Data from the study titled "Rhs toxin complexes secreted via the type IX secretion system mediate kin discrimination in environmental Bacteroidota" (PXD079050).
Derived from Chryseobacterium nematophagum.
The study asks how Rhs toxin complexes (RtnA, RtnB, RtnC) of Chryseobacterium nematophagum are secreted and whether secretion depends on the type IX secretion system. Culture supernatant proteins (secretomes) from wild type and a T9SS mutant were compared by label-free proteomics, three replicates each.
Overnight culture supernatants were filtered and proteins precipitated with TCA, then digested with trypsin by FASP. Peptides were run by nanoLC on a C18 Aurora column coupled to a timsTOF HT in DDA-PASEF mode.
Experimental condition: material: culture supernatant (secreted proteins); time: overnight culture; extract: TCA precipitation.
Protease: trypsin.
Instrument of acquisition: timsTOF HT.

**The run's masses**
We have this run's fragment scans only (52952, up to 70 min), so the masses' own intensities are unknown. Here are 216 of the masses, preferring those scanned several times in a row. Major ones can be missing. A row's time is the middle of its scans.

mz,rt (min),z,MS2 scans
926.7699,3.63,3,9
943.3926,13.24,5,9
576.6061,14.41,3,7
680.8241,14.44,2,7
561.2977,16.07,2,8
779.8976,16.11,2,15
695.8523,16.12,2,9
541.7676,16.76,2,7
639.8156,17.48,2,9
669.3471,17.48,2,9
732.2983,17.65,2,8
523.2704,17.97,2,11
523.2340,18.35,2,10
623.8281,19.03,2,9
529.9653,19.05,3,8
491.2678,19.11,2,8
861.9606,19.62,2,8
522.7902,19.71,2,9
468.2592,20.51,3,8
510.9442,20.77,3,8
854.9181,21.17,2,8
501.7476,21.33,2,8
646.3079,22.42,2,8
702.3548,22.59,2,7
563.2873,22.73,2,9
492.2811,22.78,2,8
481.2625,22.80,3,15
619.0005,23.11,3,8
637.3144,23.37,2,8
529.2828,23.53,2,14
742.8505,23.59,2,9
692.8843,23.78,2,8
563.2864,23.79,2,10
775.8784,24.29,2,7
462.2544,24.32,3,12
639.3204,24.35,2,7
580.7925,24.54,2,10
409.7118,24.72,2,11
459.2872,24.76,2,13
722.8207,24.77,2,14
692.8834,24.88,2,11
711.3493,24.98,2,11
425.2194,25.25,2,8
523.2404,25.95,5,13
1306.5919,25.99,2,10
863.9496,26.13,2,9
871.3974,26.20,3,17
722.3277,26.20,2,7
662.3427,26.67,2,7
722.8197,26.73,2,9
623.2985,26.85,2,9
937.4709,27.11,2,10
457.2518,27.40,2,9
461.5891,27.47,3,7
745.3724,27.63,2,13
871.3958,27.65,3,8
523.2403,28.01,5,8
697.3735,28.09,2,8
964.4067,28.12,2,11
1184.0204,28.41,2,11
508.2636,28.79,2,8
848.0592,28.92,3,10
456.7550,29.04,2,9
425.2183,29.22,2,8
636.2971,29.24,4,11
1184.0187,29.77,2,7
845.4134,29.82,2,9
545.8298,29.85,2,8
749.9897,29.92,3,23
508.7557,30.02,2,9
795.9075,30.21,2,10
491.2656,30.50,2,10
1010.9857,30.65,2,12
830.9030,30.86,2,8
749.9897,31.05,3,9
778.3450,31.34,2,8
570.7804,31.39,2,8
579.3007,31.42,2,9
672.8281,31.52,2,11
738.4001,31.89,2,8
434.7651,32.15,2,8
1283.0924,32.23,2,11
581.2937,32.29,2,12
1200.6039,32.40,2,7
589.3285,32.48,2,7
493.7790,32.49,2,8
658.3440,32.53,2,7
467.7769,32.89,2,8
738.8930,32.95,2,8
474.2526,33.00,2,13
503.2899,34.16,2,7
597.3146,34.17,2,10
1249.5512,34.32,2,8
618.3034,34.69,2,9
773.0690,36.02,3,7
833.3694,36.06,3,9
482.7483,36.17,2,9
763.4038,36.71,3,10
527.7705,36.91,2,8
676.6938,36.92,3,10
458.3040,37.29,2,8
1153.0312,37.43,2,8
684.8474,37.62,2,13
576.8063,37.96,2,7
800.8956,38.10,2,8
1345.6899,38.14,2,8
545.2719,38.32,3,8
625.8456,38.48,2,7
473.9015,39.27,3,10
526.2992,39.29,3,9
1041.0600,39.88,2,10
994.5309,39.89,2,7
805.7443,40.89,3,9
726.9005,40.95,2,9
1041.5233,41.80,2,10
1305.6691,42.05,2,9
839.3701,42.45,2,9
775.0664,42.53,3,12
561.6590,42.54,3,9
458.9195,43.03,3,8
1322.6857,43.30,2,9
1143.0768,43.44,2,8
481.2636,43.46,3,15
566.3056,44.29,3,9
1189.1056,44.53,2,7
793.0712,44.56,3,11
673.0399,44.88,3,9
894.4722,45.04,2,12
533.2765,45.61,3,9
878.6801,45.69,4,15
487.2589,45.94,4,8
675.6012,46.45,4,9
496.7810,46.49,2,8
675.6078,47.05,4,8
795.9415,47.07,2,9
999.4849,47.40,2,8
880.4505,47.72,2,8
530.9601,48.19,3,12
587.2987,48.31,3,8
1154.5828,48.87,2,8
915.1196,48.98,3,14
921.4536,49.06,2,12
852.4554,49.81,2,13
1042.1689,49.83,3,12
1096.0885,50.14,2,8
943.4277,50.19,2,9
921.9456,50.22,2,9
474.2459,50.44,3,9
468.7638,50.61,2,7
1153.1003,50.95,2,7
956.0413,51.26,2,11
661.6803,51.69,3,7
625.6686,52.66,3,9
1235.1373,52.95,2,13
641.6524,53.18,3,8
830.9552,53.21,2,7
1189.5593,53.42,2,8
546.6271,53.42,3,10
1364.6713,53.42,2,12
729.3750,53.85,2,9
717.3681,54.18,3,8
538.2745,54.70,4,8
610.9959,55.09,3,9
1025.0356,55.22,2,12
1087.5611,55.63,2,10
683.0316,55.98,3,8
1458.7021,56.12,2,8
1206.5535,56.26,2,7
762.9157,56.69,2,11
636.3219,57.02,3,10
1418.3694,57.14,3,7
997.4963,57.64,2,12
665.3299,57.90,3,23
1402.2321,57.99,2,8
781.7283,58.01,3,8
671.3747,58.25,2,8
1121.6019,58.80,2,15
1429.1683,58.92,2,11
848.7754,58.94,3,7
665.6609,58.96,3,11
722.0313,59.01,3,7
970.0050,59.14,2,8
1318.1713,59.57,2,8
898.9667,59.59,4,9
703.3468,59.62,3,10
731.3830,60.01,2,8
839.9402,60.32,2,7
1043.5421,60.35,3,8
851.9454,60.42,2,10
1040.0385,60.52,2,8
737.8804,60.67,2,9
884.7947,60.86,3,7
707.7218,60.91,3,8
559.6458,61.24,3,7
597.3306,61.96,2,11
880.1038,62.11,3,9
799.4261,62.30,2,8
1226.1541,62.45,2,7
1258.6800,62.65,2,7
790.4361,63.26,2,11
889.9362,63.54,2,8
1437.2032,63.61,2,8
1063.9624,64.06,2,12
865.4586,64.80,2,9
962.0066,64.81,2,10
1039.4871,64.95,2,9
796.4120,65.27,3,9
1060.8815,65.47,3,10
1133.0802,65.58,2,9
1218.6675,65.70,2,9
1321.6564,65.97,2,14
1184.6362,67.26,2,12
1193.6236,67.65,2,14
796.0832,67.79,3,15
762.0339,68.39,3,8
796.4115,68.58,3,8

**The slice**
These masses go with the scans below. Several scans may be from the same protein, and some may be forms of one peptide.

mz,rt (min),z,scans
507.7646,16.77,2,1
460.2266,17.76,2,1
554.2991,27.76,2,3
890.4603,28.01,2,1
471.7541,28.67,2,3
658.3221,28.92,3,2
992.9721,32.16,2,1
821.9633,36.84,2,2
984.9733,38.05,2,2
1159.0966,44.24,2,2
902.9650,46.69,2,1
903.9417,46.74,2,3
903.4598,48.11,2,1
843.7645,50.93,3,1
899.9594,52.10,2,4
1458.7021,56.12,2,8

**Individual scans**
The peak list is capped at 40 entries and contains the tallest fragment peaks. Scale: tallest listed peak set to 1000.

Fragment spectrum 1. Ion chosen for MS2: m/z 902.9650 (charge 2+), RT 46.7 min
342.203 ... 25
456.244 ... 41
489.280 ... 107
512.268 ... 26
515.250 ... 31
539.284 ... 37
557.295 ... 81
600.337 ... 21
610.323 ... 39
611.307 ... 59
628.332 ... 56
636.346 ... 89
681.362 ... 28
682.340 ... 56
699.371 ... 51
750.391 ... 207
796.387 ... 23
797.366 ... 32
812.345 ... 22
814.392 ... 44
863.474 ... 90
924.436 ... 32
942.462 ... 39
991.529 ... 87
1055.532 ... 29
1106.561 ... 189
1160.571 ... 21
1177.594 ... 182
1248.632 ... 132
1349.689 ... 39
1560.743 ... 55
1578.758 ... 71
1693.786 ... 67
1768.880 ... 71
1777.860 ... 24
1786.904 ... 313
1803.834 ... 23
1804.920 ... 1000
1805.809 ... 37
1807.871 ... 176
What it could be:
* LLDNTAADQLNFSNLR (prob. 99%)
Source protein: T9SS C-terminal target domain-containing protein (D1632_04700, A0A3M7LCL1)
Fragment assignments: 489.280 -> y4 | 636.346 -> y5 | 750.391 -> y6 | 863.474 -> y7 | 991.529 -> y8 | 1106.561 -> y9 | 1177.594 -> y10 | 1248.632 -> y11 | 1349.689 -> y12 | 1578.758 -> y14 | 342.203 -> b3 | 456.244 -> b4 | 557.295 -> b5 | 628.332 -> b6 | 699.371 -> b7 | 814.392 -> b8 | 942.462 -> b9 | 1055.532 -> b10 | 1160.571 -> y10-NH3 | 1560.743 -> y14-H2O | 539.284 -> b5-H2O | 610.323 -> b6-H2O | 611.307 -> b6-NH3 | 681.362 -> b7-H2O | 682.340 -> b7-NH3 | 796.387 -> b8-H2O | 797.366 -> b8-NH3 | 924.436 -> b9-H2O | 600.337 -> a6 | 1804.920 -> precursor

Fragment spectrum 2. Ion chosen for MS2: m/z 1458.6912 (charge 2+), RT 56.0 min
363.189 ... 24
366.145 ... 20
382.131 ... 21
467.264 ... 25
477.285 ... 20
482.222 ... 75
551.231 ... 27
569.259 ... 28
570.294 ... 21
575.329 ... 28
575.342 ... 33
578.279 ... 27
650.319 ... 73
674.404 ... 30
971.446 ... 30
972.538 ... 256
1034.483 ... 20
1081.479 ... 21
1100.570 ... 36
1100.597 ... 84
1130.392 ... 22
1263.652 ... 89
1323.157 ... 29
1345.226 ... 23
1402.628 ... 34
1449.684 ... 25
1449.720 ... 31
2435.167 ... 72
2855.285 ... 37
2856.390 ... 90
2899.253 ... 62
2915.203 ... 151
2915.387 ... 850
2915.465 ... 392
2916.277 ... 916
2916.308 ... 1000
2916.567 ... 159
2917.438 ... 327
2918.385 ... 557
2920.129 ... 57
What it could be:
* (-17.03)-QGDVVSVTNSEYDLYYGAPSNVVLDTK (prob. 90%)
Source protein: T9SS C-terminal target domain-containing protein (D1632_04700, A0A3M7LCL1)
Fragment assignments: 363.189 -> y3 | 575.342 -> y5 | 674.404 -> y6 | 972.538 -> y9 | 1100.597 -> y11 | 1263.652 -> y12 | 2435.167 -> y22 | 482.222 -> b5 | 569.259 -> b6 | 650.319 -> b7-H2O | 1081.479 -> b11-H2O | 1449.684 -> precursor-H2O++

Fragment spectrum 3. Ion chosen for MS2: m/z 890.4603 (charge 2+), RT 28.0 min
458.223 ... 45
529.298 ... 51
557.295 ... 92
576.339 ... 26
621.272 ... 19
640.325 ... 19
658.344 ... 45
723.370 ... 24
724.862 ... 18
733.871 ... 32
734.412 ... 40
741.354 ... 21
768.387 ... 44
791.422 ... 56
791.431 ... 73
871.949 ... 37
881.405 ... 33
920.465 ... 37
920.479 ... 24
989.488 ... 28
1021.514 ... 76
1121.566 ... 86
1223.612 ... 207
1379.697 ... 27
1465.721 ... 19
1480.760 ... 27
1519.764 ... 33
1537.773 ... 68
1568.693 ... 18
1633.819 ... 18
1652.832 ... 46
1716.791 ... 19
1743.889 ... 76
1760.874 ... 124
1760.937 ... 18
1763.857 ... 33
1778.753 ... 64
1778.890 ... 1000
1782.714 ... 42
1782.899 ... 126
What it could be:
* LEASGVTTTQ(+0.98)GGTGSTAIK (prob. 99%)
Source protein: T9SS C-terminal target domain-containing protein (D1632_04700, A0A3M7LCL1)
Fragment assignments: 576.339 -> y6 | 734.412 -> y8 | 791.422 -> y9 | 920.465 -> y10 | 1021.514 -> y11 | 1223.612 -> y13 | 1379.697 -> y15 | 733.871 -> y16++ | 1537.773 -> y17 | 458.223 -> b5 | 557.295 -> b6 | 658.344 -> b7 | 989.488 -> b10 | 1633.819 -> b18 | 724.862 -> y16-H2O++ | 1519.764 -> y17-H2O | 640.325 -> b7-H2O | 529.298 -> a6

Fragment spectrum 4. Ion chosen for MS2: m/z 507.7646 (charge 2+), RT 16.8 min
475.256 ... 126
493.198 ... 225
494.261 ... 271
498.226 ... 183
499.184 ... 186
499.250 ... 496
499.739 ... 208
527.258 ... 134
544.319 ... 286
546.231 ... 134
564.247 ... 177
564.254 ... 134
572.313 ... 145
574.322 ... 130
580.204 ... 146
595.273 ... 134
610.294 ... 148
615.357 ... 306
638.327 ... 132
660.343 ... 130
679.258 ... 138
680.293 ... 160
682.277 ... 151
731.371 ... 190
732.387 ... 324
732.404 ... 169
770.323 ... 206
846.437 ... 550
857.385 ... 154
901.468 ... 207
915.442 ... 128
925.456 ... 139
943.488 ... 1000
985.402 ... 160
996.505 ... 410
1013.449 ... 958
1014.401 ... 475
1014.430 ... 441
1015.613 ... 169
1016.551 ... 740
What it could be:
* APNGTVQEAK (prob. 99%)
Source protein: T9SS C-terminal target domain-containing protein (D1632_04700, A0A3M7LCL1)
Fragment assignments: 475.256 -> y4 | 574.322 -> y5 | 732.387 -> y7 | 846.437 -> y8 | 943.488 -> y9 | 499.250 -> precursor-NH3++

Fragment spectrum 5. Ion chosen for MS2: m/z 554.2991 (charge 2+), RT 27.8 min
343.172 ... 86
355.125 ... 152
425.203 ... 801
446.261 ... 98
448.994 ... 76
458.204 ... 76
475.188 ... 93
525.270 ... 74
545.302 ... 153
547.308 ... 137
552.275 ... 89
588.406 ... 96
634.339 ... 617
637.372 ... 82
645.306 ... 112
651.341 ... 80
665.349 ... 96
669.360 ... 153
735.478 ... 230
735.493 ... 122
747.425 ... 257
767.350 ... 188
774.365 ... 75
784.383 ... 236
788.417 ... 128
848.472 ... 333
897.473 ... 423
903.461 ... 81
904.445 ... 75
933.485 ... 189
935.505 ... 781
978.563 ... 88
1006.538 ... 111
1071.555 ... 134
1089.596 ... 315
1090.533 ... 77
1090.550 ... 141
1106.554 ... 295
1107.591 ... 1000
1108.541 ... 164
What it could be:
* TASTLSTELGK (prob. 99%)
Source protein: T9SS C-terminal target domain-containing protein (D1632_04700, A0A3M7LCL1)
Fragment assignments: 446.261 -> y4 | 547.308 -> y5 | 634.339 -> y6 | 747.425 -> y7 | 848.472 -> y8 | 935.505 -> y9 | 1006.538 -> y10 | 1107.591 -> precursor

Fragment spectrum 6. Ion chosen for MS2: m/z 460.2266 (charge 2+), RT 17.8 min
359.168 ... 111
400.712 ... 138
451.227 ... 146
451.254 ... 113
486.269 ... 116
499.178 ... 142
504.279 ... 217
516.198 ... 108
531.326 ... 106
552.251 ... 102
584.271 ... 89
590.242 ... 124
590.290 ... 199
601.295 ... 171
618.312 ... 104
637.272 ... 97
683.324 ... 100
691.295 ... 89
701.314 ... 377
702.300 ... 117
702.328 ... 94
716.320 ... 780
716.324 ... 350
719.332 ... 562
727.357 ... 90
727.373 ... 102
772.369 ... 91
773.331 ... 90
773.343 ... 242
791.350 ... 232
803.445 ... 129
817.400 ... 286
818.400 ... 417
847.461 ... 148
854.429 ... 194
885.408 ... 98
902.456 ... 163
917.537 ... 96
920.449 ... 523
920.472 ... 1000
What it could be: unidentified

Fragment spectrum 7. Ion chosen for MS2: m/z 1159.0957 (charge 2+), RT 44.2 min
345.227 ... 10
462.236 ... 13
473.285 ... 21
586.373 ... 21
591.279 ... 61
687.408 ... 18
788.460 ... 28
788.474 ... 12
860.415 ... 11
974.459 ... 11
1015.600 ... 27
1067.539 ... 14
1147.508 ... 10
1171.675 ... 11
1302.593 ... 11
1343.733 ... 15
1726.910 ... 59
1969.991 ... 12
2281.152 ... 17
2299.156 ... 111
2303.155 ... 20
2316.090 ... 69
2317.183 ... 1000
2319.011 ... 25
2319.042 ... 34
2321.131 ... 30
What it could be:
* IAYNEPATNGDGVNLTTIQGIR (prob. 99%)
Source protein: T9SS C-terminal target domain-containing protein (D1632_04700, A0A3M7LCL1)
Fragment assignments: 345.227 -> y3 | 473.285 -> y4 | 586.373 -> y5 | 687.408 -> y6 | 788.460 -> y7 | 1015.600 -> y9 | 1171.675 -> y11 | 1343.733 -> y13 | 1726.910 -> y17 | 1969.991 -> y19 | 462.236 -> b4 | 591.279 -> b5 | 860.415 -> b8 | 974.459 -> b9 | 1302.593 -> b13 | 2317.183 -> precursor

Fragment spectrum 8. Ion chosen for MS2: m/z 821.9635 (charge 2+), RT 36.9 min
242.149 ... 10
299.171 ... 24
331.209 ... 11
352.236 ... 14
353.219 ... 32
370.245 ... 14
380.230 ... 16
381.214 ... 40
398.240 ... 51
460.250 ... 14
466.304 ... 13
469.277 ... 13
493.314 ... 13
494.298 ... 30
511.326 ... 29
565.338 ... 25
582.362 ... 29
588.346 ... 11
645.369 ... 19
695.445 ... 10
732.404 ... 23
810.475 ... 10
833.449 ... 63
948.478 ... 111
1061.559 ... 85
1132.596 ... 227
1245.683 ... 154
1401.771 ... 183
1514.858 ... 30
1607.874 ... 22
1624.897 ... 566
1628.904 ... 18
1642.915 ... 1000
What it could be:
* QIGVIALDTSGKEVGR (prob. 99%)
Source protein: T9SS C-terminal target domain-containing protein (D1632_04700, A0A3M7LCL1)
Fragment assignments: 331.209 -> y3 | 460.250 -> y4 | 588.346 -> y5 | 645.369 -> y6 | 732.404 -> y7 | 833.449 -> y8 | 948.478 -> y9 | 1061.559 -> y10 | 1132.596 -> y11 | 1245.683 -> y12 | 1401.771 -> y14 | 1514.858 -> y15 | 242.149 -> b2 | 299.171 -> b3 | 398.240 -> b4 | 511.326 -> b5 | 582.362 -> b6 | 695.445 -> b7 | 810.475 -> b8 | 380.230 -> b4-H2O | 381.214 -> b4-NH3 | 493.314 -> b5-H2O | 494.298 -> b5-NH3 | 565.338 -> b6-NH3 | 370.245 -> a4 | 1642.915 -> precursor

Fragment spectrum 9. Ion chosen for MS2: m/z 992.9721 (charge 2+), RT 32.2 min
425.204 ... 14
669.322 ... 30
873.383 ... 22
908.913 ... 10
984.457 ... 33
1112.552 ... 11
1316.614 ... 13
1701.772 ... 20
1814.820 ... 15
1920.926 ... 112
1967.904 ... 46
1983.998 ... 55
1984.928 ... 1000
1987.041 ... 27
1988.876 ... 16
What it could be:
* AVNHGTYQQIGM(+15.99)PFYDK (prob. 90%)
Source protein: T9SS C-terminal target domain-containing protein (D1632_04700, A0A3M7LCL1)
Fragment assignments: 425.204 -> y3 | 669.322 -> y5 | 873.383 -> y7 | 1814.820 -> y15 | 1112.552 -> b10 | 1316.614 -> b12 | 984.457 -> precursor-NH3++ | 1984.928 -> precursor

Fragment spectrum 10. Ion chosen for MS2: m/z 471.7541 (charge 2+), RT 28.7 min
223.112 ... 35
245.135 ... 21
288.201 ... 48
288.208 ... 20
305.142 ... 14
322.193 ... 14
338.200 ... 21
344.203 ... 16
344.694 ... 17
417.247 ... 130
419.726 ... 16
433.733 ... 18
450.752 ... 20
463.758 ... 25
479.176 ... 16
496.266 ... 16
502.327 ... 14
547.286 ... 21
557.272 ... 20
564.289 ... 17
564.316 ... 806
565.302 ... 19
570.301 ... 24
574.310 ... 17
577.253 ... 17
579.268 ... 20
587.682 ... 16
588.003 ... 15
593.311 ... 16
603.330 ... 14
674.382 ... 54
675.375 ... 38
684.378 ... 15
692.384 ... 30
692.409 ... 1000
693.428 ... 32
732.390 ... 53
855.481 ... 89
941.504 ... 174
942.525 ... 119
What it could be:
* SYKFEIR (prob. 99%)
Source protein: T9SS C-terminal target domain-containing protein (D1632_04700, A0A3M7LCL1)
Fragment assignments: 288.201 -> y2 | 417.247 -> y3 | 564.316 -> y4 | 692.409 -> y5 | 855.481 -> y6 | 547.286 -> y4-NH3 | 675.375 -> y5-NH3 | 338.200 -> y5-NH3++ | 419.726 -> y6-NH3++ | 223.112 -> a2

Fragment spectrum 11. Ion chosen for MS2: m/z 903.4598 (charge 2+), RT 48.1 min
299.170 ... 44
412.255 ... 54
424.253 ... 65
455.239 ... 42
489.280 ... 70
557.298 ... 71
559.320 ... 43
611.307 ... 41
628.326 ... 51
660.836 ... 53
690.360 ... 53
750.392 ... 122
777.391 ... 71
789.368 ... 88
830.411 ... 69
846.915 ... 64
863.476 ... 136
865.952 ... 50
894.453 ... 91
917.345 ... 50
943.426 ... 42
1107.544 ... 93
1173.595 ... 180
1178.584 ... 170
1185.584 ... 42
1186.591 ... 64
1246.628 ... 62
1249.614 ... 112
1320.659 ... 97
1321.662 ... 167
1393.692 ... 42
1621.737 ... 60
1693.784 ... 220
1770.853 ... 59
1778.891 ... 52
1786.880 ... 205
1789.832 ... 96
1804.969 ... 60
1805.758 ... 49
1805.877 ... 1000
Compared with scan 1, the neutral mass is about 0.99 Da heavier. Recurring here: that scan's b5, b6, y4, y6 and y7. Shifted by that mass: that scan's y9 to 1107.544, y10 to 1178.584, y11 to 1249.614.
What it could be:
* LLDNTAADQ(+0.98)LNFSNLR (prob. 90%)
Source protein: T9SS C-terminal target domain-containing protein (D1632_04700, A0A3M7LCL1)
Fragment assignments: 489.280 -> y4 | 750.392 -> y6 | 863.476 -> y7 | 1107.544 -> y9 | 1178.584 -> y10 | 1249.614 -> y11 | 846.915 -> y15++ | 557.298 -> b5 | 628.326 -> b6 | 611.307 -> b6-NH3 | 894.453 -> precursor-H2O++

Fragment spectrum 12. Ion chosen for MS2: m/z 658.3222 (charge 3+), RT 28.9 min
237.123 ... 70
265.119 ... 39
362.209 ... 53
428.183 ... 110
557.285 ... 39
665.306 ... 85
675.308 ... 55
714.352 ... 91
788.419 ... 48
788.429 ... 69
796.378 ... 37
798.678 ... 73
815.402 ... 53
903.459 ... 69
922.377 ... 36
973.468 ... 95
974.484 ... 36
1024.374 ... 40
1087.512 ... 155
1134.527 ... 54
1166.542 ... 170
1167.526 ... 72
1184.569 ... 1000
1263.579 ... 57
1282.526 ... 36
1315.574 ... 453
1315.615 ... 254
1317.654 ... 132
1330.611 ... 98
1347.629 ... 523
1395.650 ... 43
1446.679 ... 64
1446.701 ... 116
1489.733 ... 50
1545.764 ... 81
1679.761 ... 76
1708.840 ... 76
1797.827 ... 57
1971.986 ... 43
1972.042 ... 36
What it could be:
* TYYVVYPNGTTGHSTNAK (prob. 99%)
Source protein: T9SS C-terminal target domain-containing protein (D1632_04700, A0A3M7LCL1)
Fragment assignments: 714.352 -> y7 | 815.402 -> y8 | 973.468 -> y10 | 1087.512 -> y11 | 1184.569 -> y12 | 1347.629 -> y13 | 1446.701 -> y14 | 1545.764 -> y15 | 1708.840 -> y16 | 265.119 -> b2 | 428.183 -> b3 | 1330.611 -> y13-NH3 | 237.123 -> a2 | 362.209 -> internal YVV

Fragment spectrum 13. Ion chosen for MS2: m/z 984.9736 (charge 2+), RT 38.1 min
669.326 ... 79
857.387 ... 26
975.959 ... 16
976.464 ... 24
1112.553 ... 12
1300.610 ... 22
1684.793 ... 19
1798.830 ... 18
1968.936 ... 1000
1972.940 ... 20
Compared with scan 9, this peptide measures about 16.00 Da lighter. The peaks in common include that scan's b10 and y5. Shifted by that mass: scan 9's b12 to 1300.610, y7 to 857.387, y15 to 1798.830.
What it could be:
* AVNHGTYQQIGMPFYDK (prob. 90%)
Source protein: T9SS C-terminal target domain-containing protein (D1632_04700, A0A3M7LCL1)
Fragment assignments: 669.326 -> y5 | 857.387 -> y7 | 1684.793 -> y14 | 1798.830 -> y15 | 1112.553 -> b10 | 1300.610 -> b12 | 975.959 -> precursor-H2O++ | 976.464 -> precursor-NH3++ | 1968.936 -> precursor

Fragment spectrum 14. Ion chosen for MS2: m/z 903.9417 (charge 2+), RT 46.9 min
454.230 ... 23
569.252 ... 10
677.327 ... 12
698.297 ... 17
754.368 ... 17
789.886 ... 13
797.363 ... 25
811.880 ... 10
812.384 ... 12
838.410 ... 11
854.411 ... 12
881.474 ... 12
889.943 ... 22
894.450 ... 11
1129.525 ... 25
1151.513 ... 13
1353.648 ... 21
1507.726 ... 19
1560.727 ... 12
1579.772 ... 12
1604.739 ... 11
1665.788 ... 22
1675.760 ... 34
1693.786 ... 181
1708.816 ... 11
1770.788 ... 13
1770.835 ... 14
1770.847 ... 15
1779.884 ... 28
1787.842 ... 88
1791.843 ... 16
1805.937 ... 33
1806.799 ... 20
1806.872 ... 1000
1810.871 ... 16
What it could be:
* LN(+0.98)DNTAADQINFSNLR (prob. 35%)
* LNDN(+0.98)TAADQINFSNLR (prob. 5%)
* LNDNTAADQINFSNLR at M+1 (prob. 5%)
* LNDNTAADQINFSN(+0.98)LR (prob. 5%)
The extra dalton could be deamidation or an isotope peak.
Source protein: a variant or close relative of T9SS C-terminal target domain-containing protein (D1632_04700, A0A3M7LCL1), if the peptide is right
Fragment assignments, taking the likeliest candidate: 789.886 -> y14++ | 1693.786 -> y15 | 1560.727 -> y14-H2O | 1675.760 -> y15-H2O | 1806.872 -> precursor

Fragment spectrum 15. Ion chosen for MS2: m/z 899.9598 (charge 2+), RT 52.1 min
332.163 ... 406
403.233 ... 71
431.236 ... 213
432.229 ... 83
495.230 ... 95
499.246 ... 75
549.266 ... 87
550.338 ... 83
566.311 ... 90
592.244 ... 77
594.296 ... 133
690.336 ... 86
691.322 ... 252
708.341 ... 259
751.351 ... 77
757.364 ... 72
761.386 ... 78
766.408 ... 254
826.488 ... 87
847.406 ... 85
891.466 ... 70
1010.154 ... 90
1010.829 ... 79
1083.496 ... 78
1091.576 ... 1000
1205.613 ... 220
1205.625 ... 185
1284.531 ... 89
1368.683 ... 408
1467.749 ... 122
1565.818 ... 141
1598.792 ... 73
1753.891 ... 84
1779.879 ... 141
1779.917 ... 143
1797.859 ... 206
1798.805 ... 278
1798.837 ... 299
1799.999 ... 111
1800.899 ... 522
What it could be:
* TMVVYNPDITN(+0.98)YIVR (prob. 40%)
Source protein: T9SS C-terminal target domain-containing protein (D1632_04700, A0A3M7LCL1), if the peptide is right
Fragment assignments: 550.338 -> y4 | 766.408 -> y6 | 1091.576 -> y9 | 1205.613 -> y10 | 1368.683 -> y11 | 1467.749 -> y12 | 332.163 -> b3 | 431.236 -> b4 | 594.296 -> b5 | 708.341 -> b6 | 690.336 -> b6-H2O | 691.322 -> b6-NH3

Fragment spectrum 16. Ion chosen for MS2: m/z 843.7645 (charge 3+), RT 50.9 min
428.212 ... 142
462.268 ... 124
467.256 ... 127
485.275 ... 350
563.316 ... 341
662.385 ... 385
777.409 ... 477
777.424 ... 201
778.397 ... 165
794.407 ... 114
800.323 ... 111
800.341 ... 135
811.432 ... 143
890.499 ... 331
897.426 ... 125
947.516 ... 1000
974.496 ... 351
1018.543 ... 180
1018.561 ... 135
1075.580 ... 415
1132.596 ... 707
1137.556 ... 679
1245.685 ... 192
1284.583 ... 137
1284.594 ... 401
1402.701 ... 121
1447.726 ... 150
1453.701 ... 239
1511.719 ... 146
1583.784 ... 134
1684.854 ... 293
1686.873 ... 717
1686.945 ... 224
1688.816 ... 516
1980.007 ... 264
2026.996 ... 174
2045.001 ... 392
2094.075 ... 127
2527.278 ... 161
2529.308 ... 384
What it could be:
* LGVTNPGTAYYM(+15.99)LGGAGLDVTSVTR (prob. 99%)
Source protein: T9SS C-terminal target domain-containing protein (D1632_04700, A0A3M7LCL1)
Fragment assignments: 462.268 -> y4 | 563.316 -> y5 | 662.385 -> y6 | 777.409 -> y7 | 890.499 -> y8 | 947.516 -> y9 | 1018.561 -> y10 | 1075.580 -> y11 | 1132.596 -> y12 | 1245.685 -> y13 | 778.397 -> y15++ | 2045.001 -> y20 | 485.275 -> b5 | 811.432 -> b9 | 974.496 -> b10 | 1137.556 -> b11 | 1284.594 -> b12 | 1511.719 -> b15 | 2026.996 -> y20-H2O | 467.256 -> b5-H2O | 794.407 -> b9-NH3 | 1447.726 -> b15-CH4SO

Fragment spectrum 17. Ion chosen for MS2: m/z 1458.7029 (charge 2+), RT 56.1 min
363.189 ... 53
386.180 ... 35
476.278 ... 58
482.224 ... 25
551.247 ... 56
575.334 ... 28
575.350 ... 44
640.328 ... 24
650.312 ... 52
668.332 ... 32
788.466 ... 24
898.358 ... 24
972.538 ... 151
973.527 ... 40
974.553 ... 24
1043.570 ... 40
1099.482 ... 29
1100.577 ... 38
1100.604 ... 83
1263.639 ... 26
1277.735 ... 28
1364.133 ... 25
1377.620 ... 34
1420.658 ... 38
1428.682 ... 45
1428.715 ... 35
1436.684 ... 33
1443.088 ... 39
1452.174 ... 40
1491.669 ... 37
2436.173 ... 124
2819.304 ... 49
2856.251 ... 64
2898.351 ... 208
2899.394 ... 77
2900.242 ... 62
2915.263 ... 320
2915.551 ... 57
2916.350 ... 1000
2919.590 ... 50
The same precursor as scan 2 and at about the same time. Shared peaks include that scan's b5, y3, y5, y9, y11 and y12.
What it could be:
* (-17.03)-QGDVVSVTNSEYDLYYGAPSNVVLDTK (prob. 90%)
Source protein: T9SS C-terminal target domain-containing protein (D1632_04700, A0A3M7LCL1)
Fragment assignments: 363.189 -> y3 | 476.278 -> y4 | 575.334 -> y5 | 788.466 -> y7 | 972.538 -> y9 | 1043.570 -> y10 | 1100.604 -> y11 | 1263.639 -> y12 | 482.224 -> b5 | 668.332 -> b7 | 1099.482 -> b11 | 551.247 -> b6-H2O | 650.312 -> b7-H2O | 640.328 -> a7

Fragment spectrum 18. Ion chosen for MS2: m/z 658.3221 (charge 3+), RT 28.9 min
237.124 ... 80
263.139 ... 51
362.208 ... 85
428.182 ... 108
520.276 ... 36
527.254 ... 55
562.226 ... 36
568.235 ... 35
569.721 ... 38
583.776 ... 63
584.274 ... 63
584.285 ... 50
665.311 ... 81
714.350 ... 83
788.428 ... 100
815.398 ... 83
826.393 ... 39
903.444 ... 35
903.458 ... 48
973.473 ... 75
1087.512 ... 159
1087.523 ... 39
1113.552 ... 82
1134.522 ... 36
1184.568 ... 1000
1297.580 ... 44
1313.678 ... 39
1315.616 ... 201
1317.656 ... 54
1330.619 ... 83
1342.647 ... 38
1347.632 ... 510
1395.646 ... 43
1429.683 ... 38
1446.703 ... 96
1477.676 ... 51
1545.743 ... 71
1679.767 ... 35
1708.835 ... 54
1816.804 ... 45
The same precursor as scan 12 and at about the same time. Shared peaks include that scan's y7, y8, y10, y11, y12, y13, y14 and y16.
What it could be:
* TYYVVYPNGTTGHSTNAK (prob. 99%)
Source protein: T9SS C-terminal target domain-containing protein (D1632_04700, A0A3M7LCL1)
Fragment assignments: 520.276 -> y5 | 714.350 -> y7 | 815.398 -> y8 | 973.473 -> y10 | 1087.512 -> y11 | 1184.568 -> y12 | 1347.632 -> y13 | 1446.703 -> y14 | 1708.835 -> y16 | 428.182 -> b3 | 527.254 -> b4 | 583.776 -> y12-H2O++ | 584.274 -> y12-NH3++ | 1330.619 -> y13-NH3 | 665.311 -> y13-H2O++ | 1429.683 -> y14-NH3 | 237.124 -> a2 | 263.139 -> internal YV | 362.208 -> internal YVV

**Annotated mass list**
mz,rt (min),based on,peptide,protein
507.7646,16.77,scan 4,APNGTVQEAK,T9SS C-terminal target domain-containing protein (A0A3M7LCL1)
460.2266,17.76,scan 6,unknown,-
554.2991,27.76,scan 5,TASTLSTELGK,T9SS C-terminal target domain-containing protein (A0A3M7LCL1)
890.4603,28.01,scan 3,LEASGVTTTQ(+0.98)GGTGSTAIK,T9SS C-terminal target domain-containing protein (A0A3M7LCL1)
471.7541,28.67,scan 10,SYKFEIR,T9SS C-terminal target domain-containing protein (A0A3M7LCL1)
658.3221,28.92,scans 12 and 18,TYYVVYPNGTTGHSTNAK,T9SS C-terminal target domain-containing protein (A0A3M7LCL1)
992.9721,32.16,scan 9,AVNHGTYQQIGM(+15.99)PFYDK,T9SS C-terminal target domain-containing protein (A0A3M7LCL1)
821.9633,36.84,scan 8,QIGVIALDTSGKEVGR,T9SS C-terminal target domain-containing protein (A0A3M7LCL1)
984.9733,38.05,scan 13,AVNHGTYQQIGMPFYDK,T9SS C-terminal target domain-containing protein (A0A3M7LCL1)
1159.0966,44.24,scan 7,IAYNEPATNGDGVNLTTIQGIR,T9SS C-terminal target domain-containing protein (A0A3M7LCL1)
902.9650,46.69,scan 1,LLDNTAADQLNFSNLR,T9SS C-terminal target domain-containing protein (A0A3M7LCL1)
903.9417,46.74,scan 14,LN(+0.98)DNTAADQINFSNLR (only a guess),"a variant or close relative of T9SS C-terminal target domain-containing protein (A0A3M7LCL1), if the peptide is right"
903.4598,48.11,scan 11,LLDNTAADQ(+0.98)LNFSNLR,T9SS C-terminal target domain-containing protein (A0A3M7LCL1)
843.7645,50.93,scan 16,LGVTNPGTAYYM(+15.99)LGGAGLDVTSVTR,T9SS C-terminal target domain-containing protein (A0A3M7LCL1)
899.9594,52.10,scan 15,TMVVYNPDITN(+0.98)YIVR (only a guess),"T9SS C-terminal target domain-containing protein (A0A3M7LCL1), if the peptide is right"
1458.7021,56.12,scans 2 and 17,(-17.03)-QGDVVSVTNSEYDLYYGAPSNVVLDTK,T9SS C-terminal target domain-containing protein (A0A3M7LCL1)

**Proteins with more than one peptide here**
- Scans 1, 2, 3, 4, 5, 7, 8, 9, 10, 11, 12, 13, 16, 17 and 18: 11 peptides of T9SS C-terminal target domain-containing protein (D1632_04700, A0A3M7LCL1). These scans cover residues 138-165, 196-220, 300-340, 368-383, 412-445, 504-510 and 533-569 of its 653 residues. Scans 14 and 15 may belong here too.